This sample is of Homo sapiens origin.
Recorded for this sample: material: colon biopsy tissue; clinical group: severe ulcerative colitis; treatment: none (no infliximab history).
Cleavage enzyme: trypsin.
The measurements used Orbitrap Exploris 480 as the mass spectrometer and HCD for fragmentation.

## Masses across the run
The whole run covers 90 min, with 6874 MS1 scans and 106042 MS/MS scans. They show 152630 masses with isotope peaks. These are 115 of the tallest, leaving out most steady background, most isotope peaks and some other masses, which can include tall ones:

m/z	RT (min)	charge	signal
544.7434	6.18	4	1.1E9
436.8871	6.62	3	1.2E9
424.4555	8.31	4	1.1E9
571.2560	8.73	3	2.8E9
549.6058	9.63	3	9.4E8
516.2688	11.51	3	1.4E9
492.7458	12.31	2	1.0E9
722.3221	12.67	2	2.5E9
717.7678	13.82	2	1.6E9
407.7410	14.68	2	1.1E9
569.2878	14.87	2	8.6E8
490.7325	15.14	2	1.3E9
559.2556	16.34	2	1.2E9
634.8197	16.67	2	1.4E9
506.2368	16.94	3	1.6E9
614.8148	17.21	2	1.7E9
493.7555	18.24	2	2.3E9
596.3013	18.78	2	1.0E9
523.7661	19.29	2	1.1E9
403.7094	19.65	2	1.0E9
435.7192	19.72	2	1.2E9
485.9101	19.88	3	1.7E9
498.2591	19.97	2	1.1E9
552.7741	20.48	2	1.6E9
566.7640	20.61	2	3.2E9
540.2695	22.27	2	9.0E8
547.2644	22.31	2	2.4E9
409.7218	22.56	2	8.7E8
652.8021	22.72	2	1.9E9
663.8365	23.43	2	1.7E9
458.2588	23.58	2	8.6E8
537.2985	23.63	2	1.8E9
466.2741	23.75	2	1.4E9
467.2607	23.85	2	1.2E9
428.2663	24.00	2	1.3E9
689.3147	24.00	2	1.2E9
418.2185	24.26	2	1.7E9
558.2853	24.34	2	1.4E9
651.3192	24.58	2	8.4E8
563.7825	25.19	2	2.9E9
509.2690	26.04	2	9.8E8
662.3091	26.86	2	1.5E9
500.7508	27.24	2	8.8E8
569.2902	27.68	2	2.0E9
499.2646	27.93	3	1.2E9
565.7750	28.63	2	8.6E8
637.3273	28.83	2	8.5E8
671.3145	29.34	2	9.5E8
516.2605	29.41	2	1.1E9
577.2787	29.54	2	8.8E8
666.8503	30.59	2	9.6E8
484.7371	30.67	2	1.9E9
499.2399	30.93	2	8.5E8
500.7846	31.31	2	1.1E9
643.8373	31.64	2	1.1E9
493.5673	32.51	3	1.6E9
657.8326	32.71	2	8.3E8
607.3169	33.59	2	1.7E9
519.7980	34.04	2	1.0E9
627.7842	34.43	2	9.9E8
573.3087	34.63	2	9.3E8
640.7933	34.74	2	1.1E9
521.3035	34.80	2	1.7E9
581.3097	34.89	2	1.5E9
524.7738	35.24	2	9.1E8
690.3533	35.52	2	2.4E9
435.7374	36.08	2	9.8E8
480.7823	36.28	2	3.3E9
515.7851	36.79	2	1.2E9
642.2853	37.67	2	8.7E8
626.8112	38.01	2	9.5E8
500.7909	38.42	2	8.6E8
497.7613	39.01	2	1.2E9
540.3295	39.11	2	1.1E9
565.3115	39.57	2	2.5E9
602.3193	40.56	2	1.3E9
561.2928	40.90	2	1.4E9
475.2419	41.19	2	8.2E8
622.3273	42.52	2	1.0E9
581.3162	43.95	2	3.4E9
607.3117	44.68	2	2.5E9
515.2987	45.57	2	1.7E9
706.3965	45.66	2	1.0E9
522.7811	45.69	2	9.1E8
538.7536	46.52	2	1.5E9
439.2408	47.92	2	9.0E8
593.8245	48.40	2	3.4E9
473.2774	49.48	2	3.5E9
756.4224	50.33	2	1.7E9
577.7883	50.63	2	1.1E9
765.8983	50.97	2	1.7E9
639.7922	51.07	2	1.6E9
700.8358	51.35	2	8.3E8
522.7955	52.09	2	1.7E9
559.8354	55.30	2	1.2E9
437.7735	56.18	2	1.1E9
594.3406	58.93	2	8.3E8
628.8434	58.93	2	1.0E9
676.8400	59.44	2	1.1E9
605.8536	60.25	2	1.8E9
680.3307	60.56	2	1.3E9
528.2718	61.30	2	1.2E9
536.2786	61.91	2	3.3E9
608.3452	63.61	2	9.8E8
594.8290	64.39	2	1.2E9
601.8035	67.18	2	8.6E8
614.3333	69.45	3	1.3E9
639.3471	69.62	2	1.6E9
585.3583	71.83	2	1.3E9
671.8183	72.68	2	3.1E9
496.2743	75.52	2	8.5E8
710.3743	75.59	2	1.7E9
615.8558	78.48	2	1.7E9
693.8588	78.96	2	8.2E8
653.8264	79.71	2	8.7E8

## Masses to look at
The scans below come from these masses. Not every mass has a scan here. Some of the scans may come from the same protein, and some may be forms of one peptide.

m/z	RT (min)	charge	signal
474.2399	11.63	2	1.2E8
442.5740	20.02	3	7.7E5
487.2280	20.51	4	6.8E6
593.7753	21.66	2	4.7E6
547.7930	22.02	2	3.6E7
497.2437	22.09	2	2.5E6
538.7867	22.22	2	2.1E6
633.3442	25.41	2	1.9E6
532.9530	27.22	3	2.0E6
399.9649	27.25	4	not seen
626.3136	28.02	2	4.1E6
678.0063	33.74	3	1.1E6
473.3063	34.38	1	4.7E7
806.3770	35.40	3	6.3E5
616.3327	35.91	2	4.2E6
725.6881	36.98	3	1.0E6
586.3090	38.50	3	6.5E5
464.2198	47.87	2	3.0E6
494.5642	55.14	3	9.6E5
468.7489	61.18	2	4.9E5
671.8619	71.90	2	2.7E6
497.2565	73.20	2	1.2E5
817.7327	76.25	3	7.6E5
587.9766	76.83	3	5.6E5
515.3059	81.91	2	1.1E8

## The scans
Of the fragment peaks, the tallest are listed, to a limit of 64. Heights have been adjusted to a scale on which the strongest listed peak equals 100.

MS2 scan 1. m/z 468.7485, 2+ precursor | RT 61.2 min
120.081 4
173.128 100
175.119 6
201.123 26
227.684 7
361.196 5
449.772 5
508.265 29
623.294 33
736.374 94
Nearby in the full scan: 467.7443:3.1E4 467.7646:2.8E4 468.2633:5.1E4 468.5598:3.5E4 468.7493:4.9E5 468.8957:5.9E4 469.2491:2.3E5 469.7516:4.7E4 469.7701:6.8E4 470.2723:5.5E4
Proposed sequence: TVIDFWR [confident, 99%]
From: Tyrosine-protein phosphatase non-receptor type 12 (PTPN12, Q05209)
Ions assigned: {"imm(F)": 120.081, "a2": 173.128, "y1": 175.119, "b2": 201.123, "y2": 361.196, "y3": 508.265, "y4": 623.294, "y5": 736.374}

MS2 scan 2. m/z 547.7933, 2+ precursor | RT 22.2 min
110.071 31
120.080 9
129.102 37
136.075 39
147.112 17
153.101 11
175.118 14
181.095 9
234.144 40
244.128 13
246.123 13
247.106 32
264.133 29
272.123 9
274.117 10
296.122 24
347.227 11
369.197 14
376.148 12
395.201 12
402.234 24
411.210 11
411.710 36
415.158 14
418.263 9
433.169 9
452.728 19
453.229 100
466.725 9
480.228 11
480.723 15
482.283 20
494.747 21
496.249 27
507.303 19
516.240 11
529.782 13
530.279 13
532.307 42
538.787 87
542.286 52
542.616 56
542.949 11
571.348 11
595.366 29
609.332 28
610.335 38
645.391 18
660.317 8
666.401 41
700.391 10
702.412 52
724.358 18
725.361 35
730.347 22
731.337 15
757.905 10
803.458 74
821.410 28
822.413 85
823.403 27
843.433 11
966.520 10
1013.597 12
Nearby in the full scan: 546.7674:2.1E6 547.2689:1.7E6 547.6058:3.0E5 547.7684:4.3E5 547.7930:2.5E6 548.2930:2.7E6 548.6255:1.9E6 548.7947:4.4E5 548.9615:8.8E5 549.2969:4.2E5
Proposed sequence: QYTGINAISK [confident, 99%]
From: Actin-related protein 3 (ACTR3, P61158)
Ions assigned: {"y1-H2O": 129.102, "imm(Y)": 136.075, "y1": 147.112, "y2": 234.144, "a2": 264.133, "b2-H2O": 274.117, "y3": 347.227, "b3-NH3": 376.148, "y8^2": 402.234, "y4": 418.263, "b4-NH3": 433.169, "y5": 532.307, "precursor-H2O^2": 538.787, "y6": 645.391, "y7": 702.412, "b7-H2O": 730.347, "b7-NH3": 731.337, "y8": 803.458, "b8-H2O": 843.433, "y9": 966.520}

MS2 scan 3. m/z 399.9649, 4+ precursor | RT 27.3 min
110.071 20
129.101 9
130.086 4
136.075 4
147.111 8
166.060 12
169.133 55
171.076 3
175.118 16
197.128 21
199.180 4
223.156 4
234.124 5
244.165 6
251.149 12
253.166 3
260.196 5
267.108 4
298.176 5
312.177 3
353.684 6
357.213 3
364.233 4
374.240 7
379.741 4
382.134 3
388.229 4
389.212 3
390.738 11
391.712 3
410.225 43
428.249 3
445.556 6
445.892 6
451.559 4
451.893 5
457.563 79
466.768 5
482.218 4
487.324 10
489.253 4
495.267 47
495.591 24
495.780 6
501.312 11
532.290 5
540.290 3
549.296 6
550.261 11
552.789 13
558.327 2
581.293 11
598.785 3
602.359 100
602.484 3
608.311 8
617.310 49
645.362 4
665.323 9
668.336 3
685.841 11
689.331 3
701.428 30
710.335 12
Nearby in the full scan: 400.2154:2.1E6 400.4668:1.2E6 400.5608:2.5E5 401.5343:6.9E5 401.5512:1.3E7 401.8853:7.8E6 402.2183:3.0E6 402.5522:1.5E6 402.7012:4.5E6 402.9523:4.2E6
Proposed sequence: LIHEDGIIRPYDR [confident, 99%]
From: Intermembrane lipid transfer protein VPS13C (VPS13C, Q709C8)
Ions assigned: {"imm(H)": 110.071, "imm(Y)": 136.075, "y1": 175.118, "a2": 199.180, "internal IH-CO": 223.156, "internal IH": 251.149, "internal HE": 267.108, "y5^2": 353.684, "b3": 364.233, "internal HED": 382.134, "y6^2": 410.225, "y11^3": 457.563, "y7^2": 466.768, "y4": 550.261, "y9^2": 552.789, "y10^2": 617.310, "b6": 665.323, "y11^2": 685.841, "y5-NH3": 689.331}

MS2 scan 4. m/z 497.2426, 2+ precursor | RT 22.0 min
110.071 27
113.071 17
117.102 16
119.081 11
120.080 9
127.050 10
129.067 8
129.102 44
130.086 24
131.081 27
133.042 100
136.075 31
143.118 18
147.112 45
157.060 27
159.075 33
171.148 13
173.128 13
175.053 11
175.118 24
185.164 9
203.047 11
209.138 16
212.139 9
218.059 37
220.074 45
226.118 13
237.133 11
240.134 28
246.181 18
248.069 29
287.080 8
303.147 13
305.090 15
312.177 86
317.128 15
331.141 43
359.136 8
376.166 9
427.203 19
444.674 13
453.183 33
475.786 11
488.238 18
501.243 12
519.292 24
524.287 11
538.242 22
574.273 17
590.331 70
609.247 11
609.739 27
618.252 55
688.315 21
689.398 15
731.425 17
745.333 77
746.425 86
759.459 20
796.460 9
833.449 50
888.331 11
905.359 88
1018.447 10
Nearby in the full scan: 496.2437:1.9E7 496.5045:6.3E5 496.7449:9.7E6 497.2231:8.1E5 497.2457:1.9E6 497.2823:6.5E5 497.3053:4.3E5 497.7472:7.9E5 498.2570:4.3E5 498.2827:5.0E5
Proposed sequence: C[Carbamidomethyl]SGVAC[Carbamidomethyl]LVK [confident, 99%]
From: Actin nucleation-promoting factor WASL (WASL, O00401)
Ions assigned: {"y1-H2O": 129.102, "y1-NH3": 130.086, "a1": 133.042, "y1": 147.112, "a2": 220.074, "y2": 246.181, "b2": 248.069, "b3-H2O": 287.080, "b3": 305.090, "internal VAC[Carbamidomethyl]": 331.141, "precursor-H2O^2": 488.238, "y4": 519.292, "y5": 590.331, "y6": 689.398, "y7": 746.425, "y8": 833.449}
Probably co-isolated: GTVC[Carbamidomethyl]GLC[Carbamidomethyl]GNFDHR [z=3] - b2 159.075, y1 175.118, y2 312.177, y3 427.203, y4 574.273, y5 688.315, y6 745.333, y7 905.359, y8 1018.447

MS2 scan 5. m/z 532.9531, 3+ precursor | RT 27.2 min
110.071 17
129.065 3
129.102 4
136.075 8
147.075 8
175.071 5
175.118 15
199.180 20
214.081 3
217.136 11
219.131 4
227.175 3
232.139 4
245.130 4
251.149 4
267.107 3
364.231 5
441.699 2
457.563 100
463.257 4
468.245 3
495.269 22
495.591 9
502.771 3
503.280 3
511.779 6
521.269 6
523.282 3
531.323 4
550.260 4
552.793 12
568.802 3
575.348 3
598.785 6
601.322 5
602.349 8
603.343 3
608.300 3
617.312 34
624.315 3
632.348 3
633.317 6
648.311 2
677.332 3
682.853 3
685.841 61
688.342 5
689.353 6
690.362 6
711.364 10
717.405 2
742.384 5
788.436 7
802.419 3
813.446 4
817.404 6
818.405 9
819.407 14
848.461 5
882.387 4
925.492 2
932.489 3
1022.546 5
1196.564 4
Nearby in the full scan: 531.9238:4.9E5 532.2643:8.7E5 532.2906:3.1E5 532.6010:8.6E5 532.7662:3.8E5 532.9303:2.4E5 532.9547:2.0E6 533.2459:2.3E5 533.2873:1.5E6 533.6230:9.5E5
Same neutral mass as scan 3, in a different charge state and at about the same time. The peaks in common include that scan's b3, y1, y4, y9^2, y10^2, y11^2 and y11^3.
Proposed sequence: LIHEDGIIRPYDR [confident, 99%]
From: Intermembrane lipid transfer protein VPS13C (VPS13C, Q709C8)
Ions assigned: {"imm(H)": 110.071, "imm(Y)": 136.075, "y1": 175.118, "a2": 199.180, "b2": 227.175, "b3": 364.231, "y11^3": 457.563, "y4": 550.260, "y9^2": 552.793, "b5": 608.300, "y10^2": 617.312, "y11-NH3^2": 677.332, "y11^2": 685.841, "y5-H2O": 688.342, "y12^2": 742.384, "y6-NH3": 802.419}

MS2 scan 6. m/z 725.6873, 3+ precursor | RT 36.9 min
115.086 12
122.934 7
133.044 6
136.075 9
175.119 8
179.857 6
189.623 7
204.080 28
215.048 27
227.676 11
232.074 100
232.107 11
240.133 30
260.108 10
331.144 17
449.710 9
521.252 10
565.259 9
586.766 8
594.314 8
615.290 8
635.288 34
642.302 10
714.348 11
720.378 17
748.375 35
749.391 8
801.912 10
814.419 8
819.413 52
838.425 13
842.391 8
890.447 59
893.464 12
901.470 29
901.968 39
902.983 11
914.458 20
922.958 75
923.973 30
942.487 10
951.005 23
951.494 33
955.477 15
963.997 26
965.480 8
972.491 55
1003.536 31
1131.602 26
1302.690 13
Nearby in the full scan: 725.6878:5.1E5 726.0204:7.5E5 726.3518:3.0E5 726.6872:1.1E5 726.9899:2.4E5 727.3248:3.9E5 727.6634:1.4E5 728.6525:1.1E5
Proposed sequence: AC[Carbamidomethyl]VGNAYHK[Carbamyl]QLAALNC[Carbamidomethyl]SVR [fairly confident, 90%]
From: Nuclear pore complex protein Nup50 (NUP50, Q9UKX7)
Ions assigned: {"imm(C(cam))": 133.044, "imm(Y)": 136.075, "y1": 175.119, "a2": 204.080, "b2": 232.074, "internal C[Carbamidomethyl]V": 260.108, "b3": 331.144, "y4": 521.252, "b10^2": 586.766, "y5": 635.288, "b13^2": 714.348, "y12^2": 720.378, "y6": 748.375, "y13^2": 801.912, "y7": 819.413, "y8": 890.447, "y16-NH3^2": 914.458, "y16^2": 922.958, "y17-NH3^2": 963.997, "y17^2": 972.491, "y9": 1003.536, "y10": 1131.602, "y11": 1302.690}

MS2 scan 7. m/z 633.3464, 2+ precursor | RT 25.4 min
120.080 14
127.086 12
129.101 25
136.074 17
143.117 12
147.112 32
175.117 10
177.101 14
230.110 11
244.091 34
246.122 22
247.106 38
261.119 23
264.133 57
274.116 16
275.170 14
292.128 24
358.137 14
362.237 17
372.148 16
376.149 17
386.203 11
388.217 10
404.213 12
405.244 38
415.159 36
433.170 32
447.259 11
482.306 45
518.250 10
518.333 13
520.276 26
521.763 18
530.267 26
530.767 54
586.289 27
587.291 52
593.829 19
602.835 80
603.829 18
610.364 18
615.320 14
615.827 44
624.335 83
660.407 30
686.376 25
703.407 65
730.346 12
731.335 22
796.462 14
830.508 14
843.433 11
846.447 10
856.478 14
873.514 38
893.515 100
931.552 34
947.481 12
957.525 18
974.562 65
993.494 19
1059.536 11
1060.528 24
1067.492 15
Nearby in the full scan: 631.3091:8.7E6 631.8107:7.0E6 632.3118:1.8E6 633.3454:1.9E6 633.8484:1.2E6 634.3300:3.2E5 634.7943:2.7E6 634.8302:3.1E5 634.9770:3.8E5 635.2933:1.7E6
Against scan 2, the neutral mass is about 171.11 Da heavier. Recurring here: that scan's y1. Shifted by that mass: that scan's y2 to 405.244 (y3 here), y3 to 518.333 (y4 here), y5 to 703.407 (y6 here), y7 to 873.514 (y8 here), y8 to 974.562 (y9 here).
Proposed sequence: QYTGINAISK[Carbamyl]K [fairly confident, 90%]
From: Actin-related protein 3 (ACTR3, P61158)
Ions assigned: {"y1-H2O": 129.101, "imm(Y)": 136.074, "y1": 147.112, "a2": 264.133, "b2-H2O": 274.116, "b2": 292.128, "b3-NH3": 376.149, "internal TGIN": 386.203, "y3-NH3": 388.217, "y3": 405.244, "b4-NH3": 433.170, "y4": 518.333, "precursor-H2O^2": 624.335, "y6-NH3": 686.376, "y6": 703.407, "b7-H2O": 730.346, "b7-NH3": 731.335, "b8-H2O": 843.433, "y8-NH3": 856.478, "y8": 873.514, "y9-NH3": 957.525, "y9": 974.562}

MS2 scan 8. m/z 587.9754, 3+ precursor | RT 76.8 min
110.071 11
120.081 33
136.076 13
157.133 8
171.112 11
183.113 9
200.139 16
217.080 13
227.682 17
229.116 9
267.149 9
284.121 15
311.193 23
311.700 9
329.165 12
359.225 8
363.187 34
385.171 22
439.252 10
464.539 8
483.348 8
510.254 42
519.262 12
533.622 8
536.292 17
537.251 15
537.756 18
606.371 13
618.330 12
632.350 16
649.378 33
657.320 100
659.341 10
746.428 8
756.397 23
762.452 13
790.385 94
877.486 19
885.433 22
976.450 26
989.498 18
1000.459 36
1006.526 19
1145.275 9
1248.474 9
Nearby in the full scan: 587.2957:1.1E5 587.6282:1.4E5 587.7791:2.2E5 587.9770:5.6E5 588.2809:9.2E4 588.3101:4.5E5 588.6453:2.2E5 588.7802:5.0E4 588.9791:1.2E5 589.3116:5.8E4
Proposed sequence: NIHK[Carbamyl]LLDEVFFSEK [fairly confident, 90%]
From: Proteasome subunit alpha type-4 (PSMA4, P25789)
Ions assigned: {"imm(H)": 110.071, "imm(F)": 120.081, "a2": 200.139, "internal SE": 217.080, "internal LD": 229.116, "y5^2": 329.165, "y3": 363.187, "b7^2": 439.252, "y4": 510.254, "b4-NH3": 519.262, "b4": 536.292, "b10-NH3^2": 618.330, "b5-NH3": 632.350, "b5": 649.378, "y5": 657.320, "y6": 756.397, "b6": 762.452, "b7": 877.486, "y7": 885.433, "b8-NH3": 989.498, "y8": 1000.459, "b8": 1006.526}

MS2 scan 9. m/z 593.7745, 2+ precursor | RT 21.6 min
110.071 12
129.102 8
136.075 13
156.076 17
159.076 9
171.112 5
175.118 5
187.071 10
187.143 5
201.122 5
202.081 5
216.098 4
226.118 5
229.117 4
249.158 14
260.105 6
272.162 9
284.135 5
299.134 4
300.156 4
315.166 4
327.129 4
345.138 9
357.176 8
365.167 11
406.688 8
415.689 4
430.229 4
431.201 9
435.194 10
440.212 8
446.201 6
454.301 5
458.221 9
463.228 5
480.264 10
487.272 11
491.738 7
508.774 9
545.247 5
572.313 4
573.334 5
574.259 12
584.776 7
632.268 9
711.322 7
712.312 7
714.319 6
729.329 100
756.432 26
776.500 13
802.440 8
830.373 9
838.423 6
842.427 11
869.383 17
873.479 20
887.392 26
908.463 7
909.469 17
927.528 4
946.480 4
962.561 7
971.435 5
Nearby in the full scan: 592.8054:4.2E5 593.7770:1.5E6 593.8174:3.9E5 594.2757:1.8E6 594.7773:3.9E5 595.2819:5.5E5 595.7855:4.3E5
Proposed sequence: ADIGTPSNFQH [confident, 99%]
From: Actin nucleation-promoting factor WASL (WASL, O00401)
Ions assigned: {"imm(H)": 110.071, "y1": 156.076, "a2": 159.076, "internal IG": 171.112, "b2": 187.071, "internal DI-CO": 201.122, "internal SN": 202.081, "internal DI": 229.117, "a3": 272.162, "y2": 284.135, "internal PSN": 299.134, "b3": 300.156, "b4": 357.176, "y6^2": 365.167, "y7-H2O^2": 406.688, "y7^2": 415.689, "a5": 430.229, "y3": 431.201, "y8-H2O^2": 435.194, "b5-H2O": 440.212, "internal PSNF": 446.201, "b5": 458.221, "y9-H2O^2": 491.738, "y4": 545.247, "internal PSNFQ": 574.259, "precursor-H2O^2": 584.776, "y5": 632.268, "y6-H2O": 711.322, "y6-NH3": 712.312, "y6": 729.329, "y7": 830.373, "y8-H2O": 869.383, "y8": 887.392}

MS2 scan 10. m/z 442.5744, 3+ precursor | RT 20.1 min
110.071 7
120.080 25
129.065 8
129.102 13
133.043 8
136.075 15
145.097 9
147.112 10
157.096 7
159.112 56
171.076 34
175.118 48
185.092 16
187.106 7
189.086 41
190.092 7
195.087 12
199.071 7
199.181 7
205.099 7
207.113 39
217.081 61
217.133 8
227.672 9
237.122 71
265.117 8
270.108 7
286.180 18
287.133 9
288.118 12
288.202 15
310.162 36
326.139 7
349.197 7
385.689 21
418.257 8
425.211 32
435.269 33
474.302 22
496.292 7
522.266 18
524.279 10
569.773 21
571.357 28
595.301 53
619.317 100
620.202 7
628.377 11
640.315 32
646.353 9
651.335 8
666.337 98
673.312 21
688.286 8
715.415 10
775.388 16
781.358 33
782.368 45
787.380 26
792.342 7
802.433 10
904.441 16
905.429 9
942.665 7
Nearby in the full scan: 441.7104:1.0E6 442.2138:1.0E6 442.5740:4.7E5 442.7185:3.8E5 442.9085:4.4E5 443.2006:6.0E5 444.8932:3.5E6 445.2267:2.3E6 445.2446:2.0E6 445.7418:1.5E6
Proposed sequence: HTSVVSSGPSVLR [confident, 99%]
From: Nuclear receptor corepressor 1 (NCOR1, O75376)
Ions assigned: {"imm(H)": 110.071, "y1": 175.118, "y5^2": 286.180, "y2": 288.202, "y7-H2O^2": 349.197, "b4": 425.211, "y4": 474.302, "b5": 524.279, "y5": 571.357, "y6": 628.377, "y7": 715.415, "y8": 802.433}
Probably co-isolated: TDAC[Carbamidomethyl]FIR [z=2] - b2 217.081, b3 288.118, y3 435.269, y4 595.301, y5 666.337, y6 781.358

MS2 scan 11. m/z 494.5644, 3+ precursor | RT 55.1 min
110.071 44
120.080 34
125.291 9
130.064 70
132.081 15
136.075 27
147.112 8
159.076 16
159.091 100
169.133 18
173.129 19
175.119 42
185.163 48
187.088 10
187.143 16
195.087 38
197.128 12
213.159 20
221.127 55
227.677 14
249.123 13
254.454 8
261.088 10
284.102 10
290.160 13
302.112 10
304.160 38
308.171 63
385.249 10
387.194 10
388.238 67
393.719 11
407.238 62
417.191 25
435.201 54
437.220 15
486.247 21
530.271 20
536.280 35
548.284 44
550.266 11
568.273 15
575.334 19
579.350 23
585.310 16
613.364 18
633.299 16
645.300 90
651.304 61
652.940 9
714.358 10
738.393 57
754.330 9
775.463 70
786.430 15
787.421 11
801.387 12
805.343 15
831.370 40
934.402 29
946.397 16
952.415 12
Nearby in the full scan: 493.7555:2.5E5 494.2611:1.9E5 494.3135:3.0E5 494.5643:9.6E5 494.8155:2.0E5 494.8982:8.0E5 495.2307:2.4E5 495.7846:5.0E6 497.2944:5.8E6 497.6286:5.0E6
Proposed sequence: HGIVEDWD[Dehydrated]LMER [fairly confident, 90%]
From: Actin-related protein 3 (ACTR3, P61158)
Ions assigned: {"imm(H)": 110.071, "imm(W)": 159.091, "y1": 175.119, "internal IV-CO": 185.163, "b2": 195.087, "internal IV": 213.159, "internal ME": 261.088, "internal WD[Dehydrated]": 284.102, "b3-H2O": 290.160, "internal DW": 302.112, "y2": 304.160, "b3": 308.171, "b4": 407.238, "y3-H2O": 417.191, "y3": 435.201, "y4-H2O": 530.271, "b5": 536.280, "y4": 548.284, "b6-H2O": 633.299, "y5": 645.300, "b6": 651.304, "b8": 934.402, "y7": 946.397}

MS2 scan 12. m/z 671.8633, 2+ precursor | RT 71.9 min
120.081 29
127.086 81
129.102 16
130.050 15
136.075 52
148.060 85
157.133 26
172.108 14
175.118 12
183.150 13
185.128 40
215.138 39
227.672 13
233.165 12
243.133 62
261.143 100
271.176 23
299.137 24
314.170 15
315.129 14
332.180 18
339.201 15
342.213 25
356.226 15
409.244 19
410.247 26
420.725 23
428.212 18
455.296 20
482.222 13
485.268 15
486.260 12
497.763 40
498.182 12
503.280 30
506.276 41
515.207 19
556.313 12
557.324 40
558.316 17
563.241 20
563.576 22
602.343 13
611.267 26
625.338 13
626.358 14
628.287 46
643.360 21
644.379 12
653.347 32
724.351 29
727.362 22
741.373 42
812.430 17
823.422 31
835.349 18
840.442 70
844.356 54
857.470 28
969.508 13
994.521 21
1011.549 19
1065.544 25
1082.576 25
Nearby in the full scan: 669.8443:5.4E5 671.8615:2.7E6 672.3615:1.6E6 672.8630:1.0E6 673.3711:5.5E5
Proposed sequence: IEANEALVK[Carbamyl]ALE [fairly confident, 90%]
From: ATP synthase F(1) complex subunit delta, mitochondrial (ATP5F1D, P30049)
Ions assigned: {"y1-H2O": 130.050, "y1": 148.060, "internal AL-CO": 157.133, "internal AL": 185.128, "a2": 215.138, "b2": 243.133, "y2": 261.143, "internal VK[Carbamyl]": 271.176, "b3": 314.170, "internal EAN": 315.129, "y3": 332.180, "internal VK[Carbamyl]A": 342.213, "internal K[Carbamyl]AL": 356.226, "b4": 428.212, "internal ALVK[Carbamyl]": 455.296, "y4-H2O": 485.268, "b9-NH3^2": 497.763, "y4": 503.280, "b9^2": 506.276, "y5": 602.343, "b6-NH3": 611.267, "b6": 628.287, "b7-NH3": 724.351, "b7": 741.373, "b8-NH3": 823.422, "b8": 840.442, "b9-NH3": 994.521, "b9": 1011.549, "b10-NH3": 1065.544, "b10": 1082.576}

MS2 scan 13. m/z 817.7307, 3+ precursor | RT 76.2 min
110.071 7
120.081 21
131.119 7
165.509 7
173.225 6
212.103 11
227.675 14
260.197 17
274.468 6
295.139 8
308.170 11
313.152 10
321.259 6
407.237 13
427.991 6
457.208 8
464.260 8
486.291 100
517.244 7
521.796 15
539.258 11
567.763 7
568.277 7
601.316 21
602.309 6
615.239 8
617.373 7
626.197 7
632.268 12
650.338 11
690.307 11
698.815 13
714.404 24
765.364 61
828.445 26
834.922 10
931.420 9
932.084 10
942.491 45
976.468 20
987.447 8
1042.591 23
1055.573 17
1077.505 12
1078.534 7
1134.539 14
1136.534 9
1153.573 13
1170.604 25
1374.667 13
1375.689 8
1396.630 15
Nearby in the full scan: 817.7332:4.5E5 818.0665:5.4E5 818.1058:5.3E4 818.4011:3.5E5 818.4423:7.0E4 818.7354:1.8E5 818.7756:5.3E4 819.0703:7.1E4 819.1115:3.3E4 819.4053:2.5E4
Proposed sequence: IGHVGWDPNTGFDLNNLDPELK [confident, 99%]
From: Actin nucleation-promoting factor WASL (WASL, O00401)
Ions assigned: {"imm(H)": 110.071, "imm(F)": 120.081, "internal PN": 212.103, "y2": 260.197, "internal PNT-H2O": 295.139, "b3": 308.170, "internal PNT": 313.152, "b4": 407.237, "b5": 464.260, "y4": 486.291, "b10^2": 539.258, "b11^2": 567.763, "y5": 601.316, "internal PNTGFD": 632.268, "b6": 650.338, "b13-NH3^2": 690.307, "b13^2": 698.815, "y6": 714.404, "b7": 765.364, "y7": 828.445, "y15-H2O^2": 834.922, "y8": 942.491, "b9": 976.468, "y9": 1055.573, "b10": 1077.505, "b11": 1134.539, "y10-NH3": 1153.573, "y10": 1170.604, "y12": 1374.667, "b13": 1396.630}

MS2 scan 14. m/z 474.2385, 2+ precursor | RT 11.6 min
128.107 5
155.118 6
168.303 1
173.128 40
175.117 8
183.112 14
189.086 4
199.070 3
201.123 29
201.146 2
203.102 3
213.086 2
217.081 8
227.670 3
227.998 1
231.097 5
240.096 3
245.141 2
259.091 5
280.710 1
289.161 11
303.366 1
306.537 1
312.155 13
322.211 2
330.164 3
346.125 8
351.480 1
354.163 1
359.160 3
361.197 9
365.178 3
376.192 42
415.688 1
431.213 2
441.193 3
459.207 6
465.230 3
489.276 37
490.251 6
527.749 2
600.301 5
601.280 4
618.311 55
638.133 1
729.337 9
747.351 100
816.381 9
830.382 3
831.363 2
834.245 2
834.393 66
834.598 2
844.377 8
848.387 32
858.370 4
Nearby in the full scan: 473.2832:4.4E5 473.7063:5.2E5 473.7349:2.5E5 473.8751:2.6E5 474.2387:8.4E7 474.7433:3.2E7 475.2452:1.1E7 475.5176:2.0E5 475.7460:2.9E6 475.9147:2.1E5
Proposed sequence: LSEELSGGR [fairly confident, 90%]
From: Actin-related protein 3 (ACTR3, P61158) (or a close relative)
Ions assigned: {"a2": 173.128, "y1": 175.117, "b2-H2O": 183.112, "internal SE-CO": 189.086, "internal SE-H2O": 199.070, "b2": 201.123, "internal SE": 217.081, "internal EE-CO": 231.097, "y5^2": 245.141, "internal EE": 259.091, "y3": 289.161, "b3-H2O": 312.155, "b3": 330.164, "internal SEE": 346.125, "y7-H2O^2": 365.178, "y4": 376.192, "a4": 431.213, "b4-H2O": 441.193, "b4": 459.207, "y5": 489.276, "y6-H2O": 600.301, "y8-H2O": 816.381, "y8": 834.393}

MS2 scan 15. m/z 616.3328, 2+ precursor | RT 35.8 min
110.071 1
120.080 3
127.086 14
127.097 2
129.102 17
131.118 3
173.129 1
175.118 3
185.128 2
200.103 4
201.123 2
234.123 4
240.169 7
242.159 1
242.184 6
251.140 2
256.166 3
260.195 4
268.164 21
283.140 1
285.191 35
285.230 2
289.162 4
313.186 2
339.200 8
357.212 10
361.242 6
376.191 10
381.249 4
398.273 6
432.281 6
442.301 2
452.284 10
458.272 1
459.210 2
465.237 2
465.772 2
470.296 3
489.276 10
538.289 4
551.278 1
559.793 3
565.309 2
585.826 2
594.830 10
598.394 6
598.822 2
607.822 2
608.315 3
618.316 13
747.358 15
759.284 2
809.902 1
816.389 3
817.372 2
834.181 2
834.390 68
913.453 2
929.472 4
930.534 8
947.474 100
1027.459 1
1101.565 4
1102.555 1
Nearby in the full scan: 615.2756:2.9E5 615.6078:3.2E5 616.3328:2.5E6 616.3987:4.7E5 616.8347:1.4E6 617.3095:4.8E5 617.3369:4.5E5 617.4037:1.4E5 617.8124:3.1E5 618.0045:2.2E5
Compared with scan 14, this peptide measures about 284.19 Da heavier. The peaks in common include scan 14's y1, y3, y4, y5 and y8.
Proposed sequence: LK[Carbamyl]LSEELSGGR [fairly confident, 85%]
From: Actin-related protein 3 (ACTR3, P61158)
Ions assigned: {"internal LS-CO": 173.129, "y1": 175.118, "internal LS": 201.123, "b2-NH3": 268.164, "b2": 285.191, "y3": 289.162, "y4": 376.191, "b3-NH3": 381.249, "b3": 398.273, "y9-H2O^2": 465.237, "y5": 489.276, "y10-NH3^2": 551.278, "y10^2": 559.793, "precursor-NH3^2": 607.822, "y6": 618.316, "y7": 747.358, "y8-H2O": 816.389, "y8-NH3": 817.372, "y8": 834.390, "y9-H2O": 929.472, "y9": 947.474}

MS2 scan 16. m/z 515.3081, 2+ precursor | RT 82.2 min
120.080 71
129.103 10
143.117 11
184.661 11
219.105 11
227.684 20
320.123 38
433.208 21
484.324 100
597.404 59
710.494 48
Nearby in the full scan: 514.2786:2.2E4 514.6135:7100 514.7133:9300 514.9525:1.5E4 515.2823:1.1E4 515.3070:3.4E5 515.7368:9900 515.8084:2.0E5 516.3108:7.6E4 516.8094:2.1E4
Proposed sequence: NIKKLEER [doubtful, 30%]
From: Guanine nucleotide exchange factor DBS (MCF2L, O15068), if the peptide is right
Ions assigned: {"y3": 433.208, "b4": 484.324, "b5": 597.404}

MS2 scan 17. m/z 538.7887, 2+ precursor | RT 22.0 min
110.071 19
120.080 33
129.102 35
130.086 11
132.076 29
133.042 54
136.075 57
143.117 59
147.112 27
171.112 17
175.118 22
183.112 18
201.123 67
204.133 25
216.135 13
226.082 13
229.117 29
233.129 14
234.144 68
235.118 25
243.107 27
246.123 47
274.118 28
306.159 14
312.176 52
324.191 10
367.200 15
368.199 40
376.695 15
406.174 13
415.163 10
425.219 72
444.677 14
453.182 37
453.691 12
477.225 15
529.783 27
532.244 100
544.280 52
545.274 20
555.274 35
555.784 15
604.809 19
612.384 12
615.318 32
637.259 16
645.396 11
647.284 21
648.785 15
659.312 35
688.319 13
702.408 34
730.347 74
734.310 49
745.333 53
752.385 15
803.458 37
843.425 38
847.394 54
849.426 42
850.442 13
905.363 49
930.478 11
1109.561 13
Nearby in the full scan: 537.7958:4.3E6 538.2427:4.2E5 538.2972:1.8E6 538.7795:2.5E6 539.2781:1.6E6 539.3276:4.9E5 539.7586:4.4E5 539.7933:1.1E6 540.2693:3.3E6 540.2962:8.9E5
Proposed sequence: unassigned

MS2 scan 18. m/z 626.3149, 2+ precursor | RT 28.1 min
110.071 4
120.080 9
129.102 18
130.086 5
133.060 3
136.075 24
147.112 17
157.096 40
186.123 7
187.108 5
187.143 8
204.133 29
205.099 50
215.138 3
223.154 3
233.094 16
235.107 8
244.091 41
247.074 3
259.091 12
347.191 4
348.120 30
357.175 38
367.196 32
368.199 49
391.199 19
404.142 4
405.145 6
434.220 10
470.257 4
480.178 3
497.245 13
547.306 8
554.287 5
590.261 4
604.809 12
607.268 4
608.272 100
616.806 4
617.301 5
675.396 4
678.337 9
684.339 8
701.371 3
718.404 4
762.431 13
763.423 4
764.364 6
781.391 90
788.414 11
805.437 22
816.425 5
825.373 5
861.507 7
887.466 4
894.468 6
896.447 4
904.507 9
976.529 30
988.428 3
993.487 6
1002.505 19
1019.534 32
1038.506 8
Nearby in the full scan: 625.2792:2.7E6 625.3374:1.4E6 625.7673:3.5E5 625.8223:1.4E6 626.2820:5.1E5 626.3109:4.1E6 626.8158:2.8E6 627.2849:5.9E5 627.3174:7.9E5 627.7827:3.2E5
Proposed sequence: TMDVSK[Carbamyl]LSAEK [fairly confident, 90%]
From: Proteasome subunit alpha type-4 (PSMA4, P25789)
Ions assigned: {"y1-H2O": 129.102, "y1-NH3": 130.086, "y1": 147.112, "a2": 205.099, "b2": 233.094, "y3": 347.191, "b3": 348.120, "y4": 434.220, "y5": 547.306, "y6": 718.404, "y7-NH3": 788.414, "y7": 805.437, "y8": 904.507, "y9-NH3": 1002.505, "y9": 1019.534}

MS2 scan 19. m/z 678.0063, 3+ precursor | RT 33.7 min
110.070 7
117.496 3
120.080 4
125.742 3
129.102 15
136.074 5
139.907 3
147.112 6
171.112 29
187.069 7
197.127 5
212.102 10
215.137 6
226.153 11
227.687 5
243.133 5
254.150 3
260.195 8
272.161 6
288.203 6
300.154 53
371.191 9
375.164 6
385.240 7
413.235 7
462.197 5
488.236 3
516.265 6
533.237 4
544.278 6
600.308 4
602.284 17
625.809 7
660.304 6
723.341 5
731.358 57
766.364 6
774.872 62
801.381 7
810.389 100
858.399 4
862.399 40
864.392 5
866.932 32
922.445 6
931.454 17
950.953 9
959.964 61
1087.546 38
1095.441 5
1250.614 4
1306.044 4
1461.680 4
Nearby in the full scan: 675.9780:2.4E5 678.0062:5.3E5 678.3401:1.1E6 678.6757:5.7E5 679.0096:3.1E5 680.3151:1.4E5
Proposed sequence: IGEIASPNYPKPYPENSR [confident, 99%]
From: Complement C1s subcomponent (C1S, P09871)
Ions assigned: {"imm(Y)": 136.074, "b2": 171.112, "internal GE": 187.069, "internal PN": 212.102, "internal EI-CO": 215.137, "internal PK": 226.153, "internal EI": 243.133, "a3": 272.161, "b3": 300.154, "internal GEIA": 371.191, "internal PNY": 375.164, "a4": 385.240, "b4": 413.235, "internal SPNY": 462.197, "y9^2": 544.278, "internal PNYPK": 600.308, "y5": 602.284, "y10^2": 625.809, "y12^2": 731.358, "y13-NH3^2": 766.364, "y13^2": 774.872, "y14-H2O^2": 801.381, "y14^2": 810.389, "y7": 862.399, "y15^2": 866.932, "y16-H2O^2": 922.445, "y16^2": 931.454, "y17-H2O^2": 950.953, "y17^2": 959.964, "y9": 1087.546, "y10": 1250.614}

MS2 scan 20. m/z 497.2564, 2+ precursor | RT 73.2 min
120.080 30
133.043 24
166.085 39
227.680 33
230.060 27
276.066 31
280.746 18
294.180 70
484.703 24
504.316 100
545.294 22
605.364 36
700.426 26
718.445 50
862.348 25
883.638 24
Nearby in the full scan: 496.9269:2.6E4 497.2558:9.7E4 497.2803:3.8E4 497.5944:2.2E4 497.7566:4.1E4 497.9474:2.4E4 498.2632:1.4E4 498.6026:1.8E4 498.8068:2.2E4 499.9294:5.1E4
Proposed sequence: C[Carbamidomethyl]DLTPIFK [confident, 99%]
From: Nuclear pore complex protein Nup50 (NUP50, Q9UKX7)
Ions assigned: {"imm(F)": 120.080, "a1": 133.043, "b2": 276.066, "y2": 294.180, "y4": 504.316, "y5": 605.364, "y6": 718.445}

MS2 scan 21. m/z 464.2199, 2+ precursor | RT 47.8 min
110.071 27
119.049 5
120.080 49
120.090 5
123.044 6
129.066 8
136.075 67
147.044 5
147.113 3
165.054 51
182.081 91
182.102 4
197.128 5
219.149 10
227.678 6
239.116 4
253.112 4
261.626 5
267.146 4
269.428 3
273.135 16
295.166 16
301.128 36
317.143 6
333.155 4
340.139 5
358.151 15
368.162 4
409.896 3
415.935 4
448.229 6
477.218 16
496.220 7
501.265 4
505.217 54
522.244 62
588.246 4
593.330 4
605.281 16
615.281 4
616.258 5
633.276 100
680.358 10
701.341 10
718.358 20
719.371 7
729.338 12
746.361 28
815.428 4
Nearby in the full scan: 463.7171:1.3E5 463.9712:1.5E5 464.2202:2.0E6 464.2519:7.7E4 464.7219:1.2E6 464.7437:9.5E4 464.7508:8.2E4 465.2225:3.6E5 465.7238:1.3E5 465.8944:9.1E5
Proposed sequence: HYGFQLY [fairly confident, 95%]
From: Proteasome subunit alpha type-4 (PSMA4, P25789)
Ions assigned: {"imm(H)": 110.071, "imm(F)": 120.080, "imm(Y)": 136.075, "y1": 182.081, "b4^2": 253.112, "a2": 273.135, "y2": 295.166, "b2": 301.128, "b5^2": 317.143, "internal GFQ": 333.155, "b3-H2O": 340.139, "b3": 358.151, "internal YGF": 368.162, "internal YGFQ": 496.220, "b4": 505.217, "a5": 605.281, "b5-NH3": 616.258, "b5": 633.276, "b6-NH3": 729.338, "b6": 746.361}

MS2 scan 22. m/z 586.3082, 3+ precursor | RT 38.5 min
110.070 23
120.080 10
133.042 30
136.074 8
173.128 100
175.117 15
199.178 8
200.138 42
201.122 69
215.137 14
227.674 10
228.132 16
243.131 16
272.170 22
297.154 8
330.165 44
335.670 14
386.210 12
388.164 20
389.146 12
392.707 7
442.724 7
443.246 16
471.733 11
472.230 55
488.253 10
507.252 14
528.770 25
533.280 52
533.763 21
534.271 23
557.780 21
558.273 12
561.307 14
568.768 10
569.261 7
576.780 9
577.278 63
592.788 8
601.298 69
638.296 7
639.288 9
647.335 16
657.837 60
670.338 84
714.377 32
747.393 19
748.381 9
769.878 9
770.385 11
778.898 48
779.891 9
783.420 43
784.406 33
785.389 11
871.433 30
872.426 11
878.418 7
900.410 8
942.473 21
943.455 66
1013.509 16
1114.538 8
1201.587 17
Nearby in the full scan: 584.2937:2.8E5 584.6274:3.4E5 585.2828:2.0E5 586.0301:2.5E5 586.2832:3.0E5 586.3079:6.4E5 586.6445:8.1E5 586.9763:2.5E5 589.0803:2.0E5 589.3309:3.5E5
Proposed sequence: SLEIISTAASHSNSAIR [confident, 99%]
From: FYVE, RhoGEF and PH domain-containing protein 4 (FGD4, Q96M96)
Ions assigned: {"imm(H)": 110.070, "a2": 173.128, "y1": 175.117, "b2": 201.122, "internal LE-CO": 215.137, "internal LE": 243.131, "b3": 330.165, "y7^2": 392.707, "b4": 443.246, "y9^2": 471.733, "y10^2": 507.252, "y11^2": 557.780, "y12-NH3^2": 592.788, "y12^2": 601.298, "y6": 647.335, "y13^2": 657.837, "y14^2": 714.377, "y15-NH3^2": 770.385, "y15^2": 778.898, "y7": 784.406, "y8": 871.433, "y9": 942.473, "y10": 1013.509, "y11": 1114.538, "y12": 1201.587}

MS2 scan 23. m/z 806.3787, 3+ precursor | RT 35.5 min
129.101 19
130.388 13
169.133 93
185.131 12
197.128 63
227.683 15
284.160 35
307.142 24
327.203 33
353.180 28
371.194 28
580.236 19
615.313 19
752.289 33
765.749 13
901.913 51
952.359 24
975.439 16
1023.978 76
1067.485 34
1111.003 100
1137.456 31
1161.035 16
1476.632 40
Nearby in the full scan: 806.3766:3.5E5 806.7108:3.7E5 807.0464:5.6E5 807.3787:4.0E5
Proposed sequence: PVSSPFPTKPLEGQAEGDSGEC[Carbamidomethyl]K [confident, 99%]
From: Nuclear pore complex protein Nup50 (NUP50, Q9UKX7)
Ions assigned: {"y1-H2O": 129.101, "a2": 169.133, "b2": 197.128, "b3": 284.160, "y2": 307.142, "internal PTK": 327.203, "b4-H2O": 353.180, "b4": 371.194, "y5": 580.236, "b6": 615.313, "y7": 752.289, "y17^2": 901.913, "y9": 952.359, "y18^2": 975.439, "y19^2": 1023.978, "y20^2": 1067.485, "y21^2": 1111.003, "y11": 1137.456, "y14": 1476.632}

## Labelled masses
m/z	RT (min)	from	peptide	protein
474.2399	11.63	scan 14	LSEELSGGR	ACTR3 (or a close relative)
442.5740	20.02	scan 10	HTSVVSSGPSVLR	NCOR1
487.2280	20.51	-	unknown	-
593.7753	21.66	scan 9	ADIGTPSNFQH	WASL
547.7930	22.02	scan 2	QYTGINAISK	ACTR3
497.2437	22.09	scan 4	C[Carbamidomethyl]SGVAC[Carbamidomethyl]LVK	WASL
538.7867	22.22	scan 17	unknown	-
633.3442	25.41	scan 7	QYTGINAISK[Carbamyl]K	ACTR3
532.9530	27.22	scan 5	LIHEDGIIRPYDR	VPS13C
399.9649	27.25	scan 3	LIHEDGIIRPYDR	VPS13C
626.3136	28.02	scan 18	TMDVSK[Carbamyl]LSAEK	PSMA4
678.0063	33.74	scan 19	IGEIASPNYPKPYPENSR	C1S
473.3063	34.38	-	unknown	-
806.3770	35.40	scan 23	PVSSPFPTKPLEGQAEGDSGEC[Carbamidomethyl]K	NUP50
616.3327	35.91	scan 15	LK[Carbamyl]LSEELSGGR	ACTR3
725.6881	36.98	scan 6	AC[Carbamidomethyl]VGNAYHK[Carbamyl]QLAALNC[Carbamidomethyl]SVR	NUP50
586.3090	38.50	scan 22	SLEIISTAASHSNSAIR	FGD4
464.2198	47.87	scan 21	HYGFQLY	PSMA4
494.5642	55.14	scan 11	HGIVEDWD[Dehydrated]LMER	ACTR3
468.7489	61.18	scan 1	TVIDFWR	PTPN12
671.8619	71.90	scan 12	IEANEALVK[Carbamyl]ALE	ATP5F1D
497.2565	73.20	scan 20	C[Carbamidomethyl]DLTPIFK	NUP50
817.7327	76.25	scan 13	IGHVGWDPNTGFDLNNLDPELK	WASL
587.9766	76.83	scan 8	NIHK[Carbamyl]LLDEVFFSEK	PSMA4
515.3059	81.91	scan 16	NIKKLEER (only a guess)	MCF2L, if the peptide is right

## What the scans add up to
- Scans 2, 7, 11, 14 and 15: 5 peptides of Actin-related protein 3 (ACTR3, P61158). These scans cover residues 80-91, 255-265 and 347-357 of its 418 residues. 1 of the peptides could also come from a close relative.
- Scans 4, 9 and 13: 3 peptides of Actin nucleation-promoting factor WASL (WASL, O00401). These scans cover residues 61-69 and 201-233 of its 505 residues.
- Scans 6, 20 and 23: 3 peptides of Nuclear pore complex protein Nup50 (NUP50, Q9UKX7). These scans cover residues 150-168, 181-188 and 312-334 of its 468 residues.
- Scans 8, 18 and 21: 3 peptides of Proteasome subunit alpha type-4 (PSMA4, P25789). These scans cover residues 51-64, 142-148 and 200-210 of its 261 residues.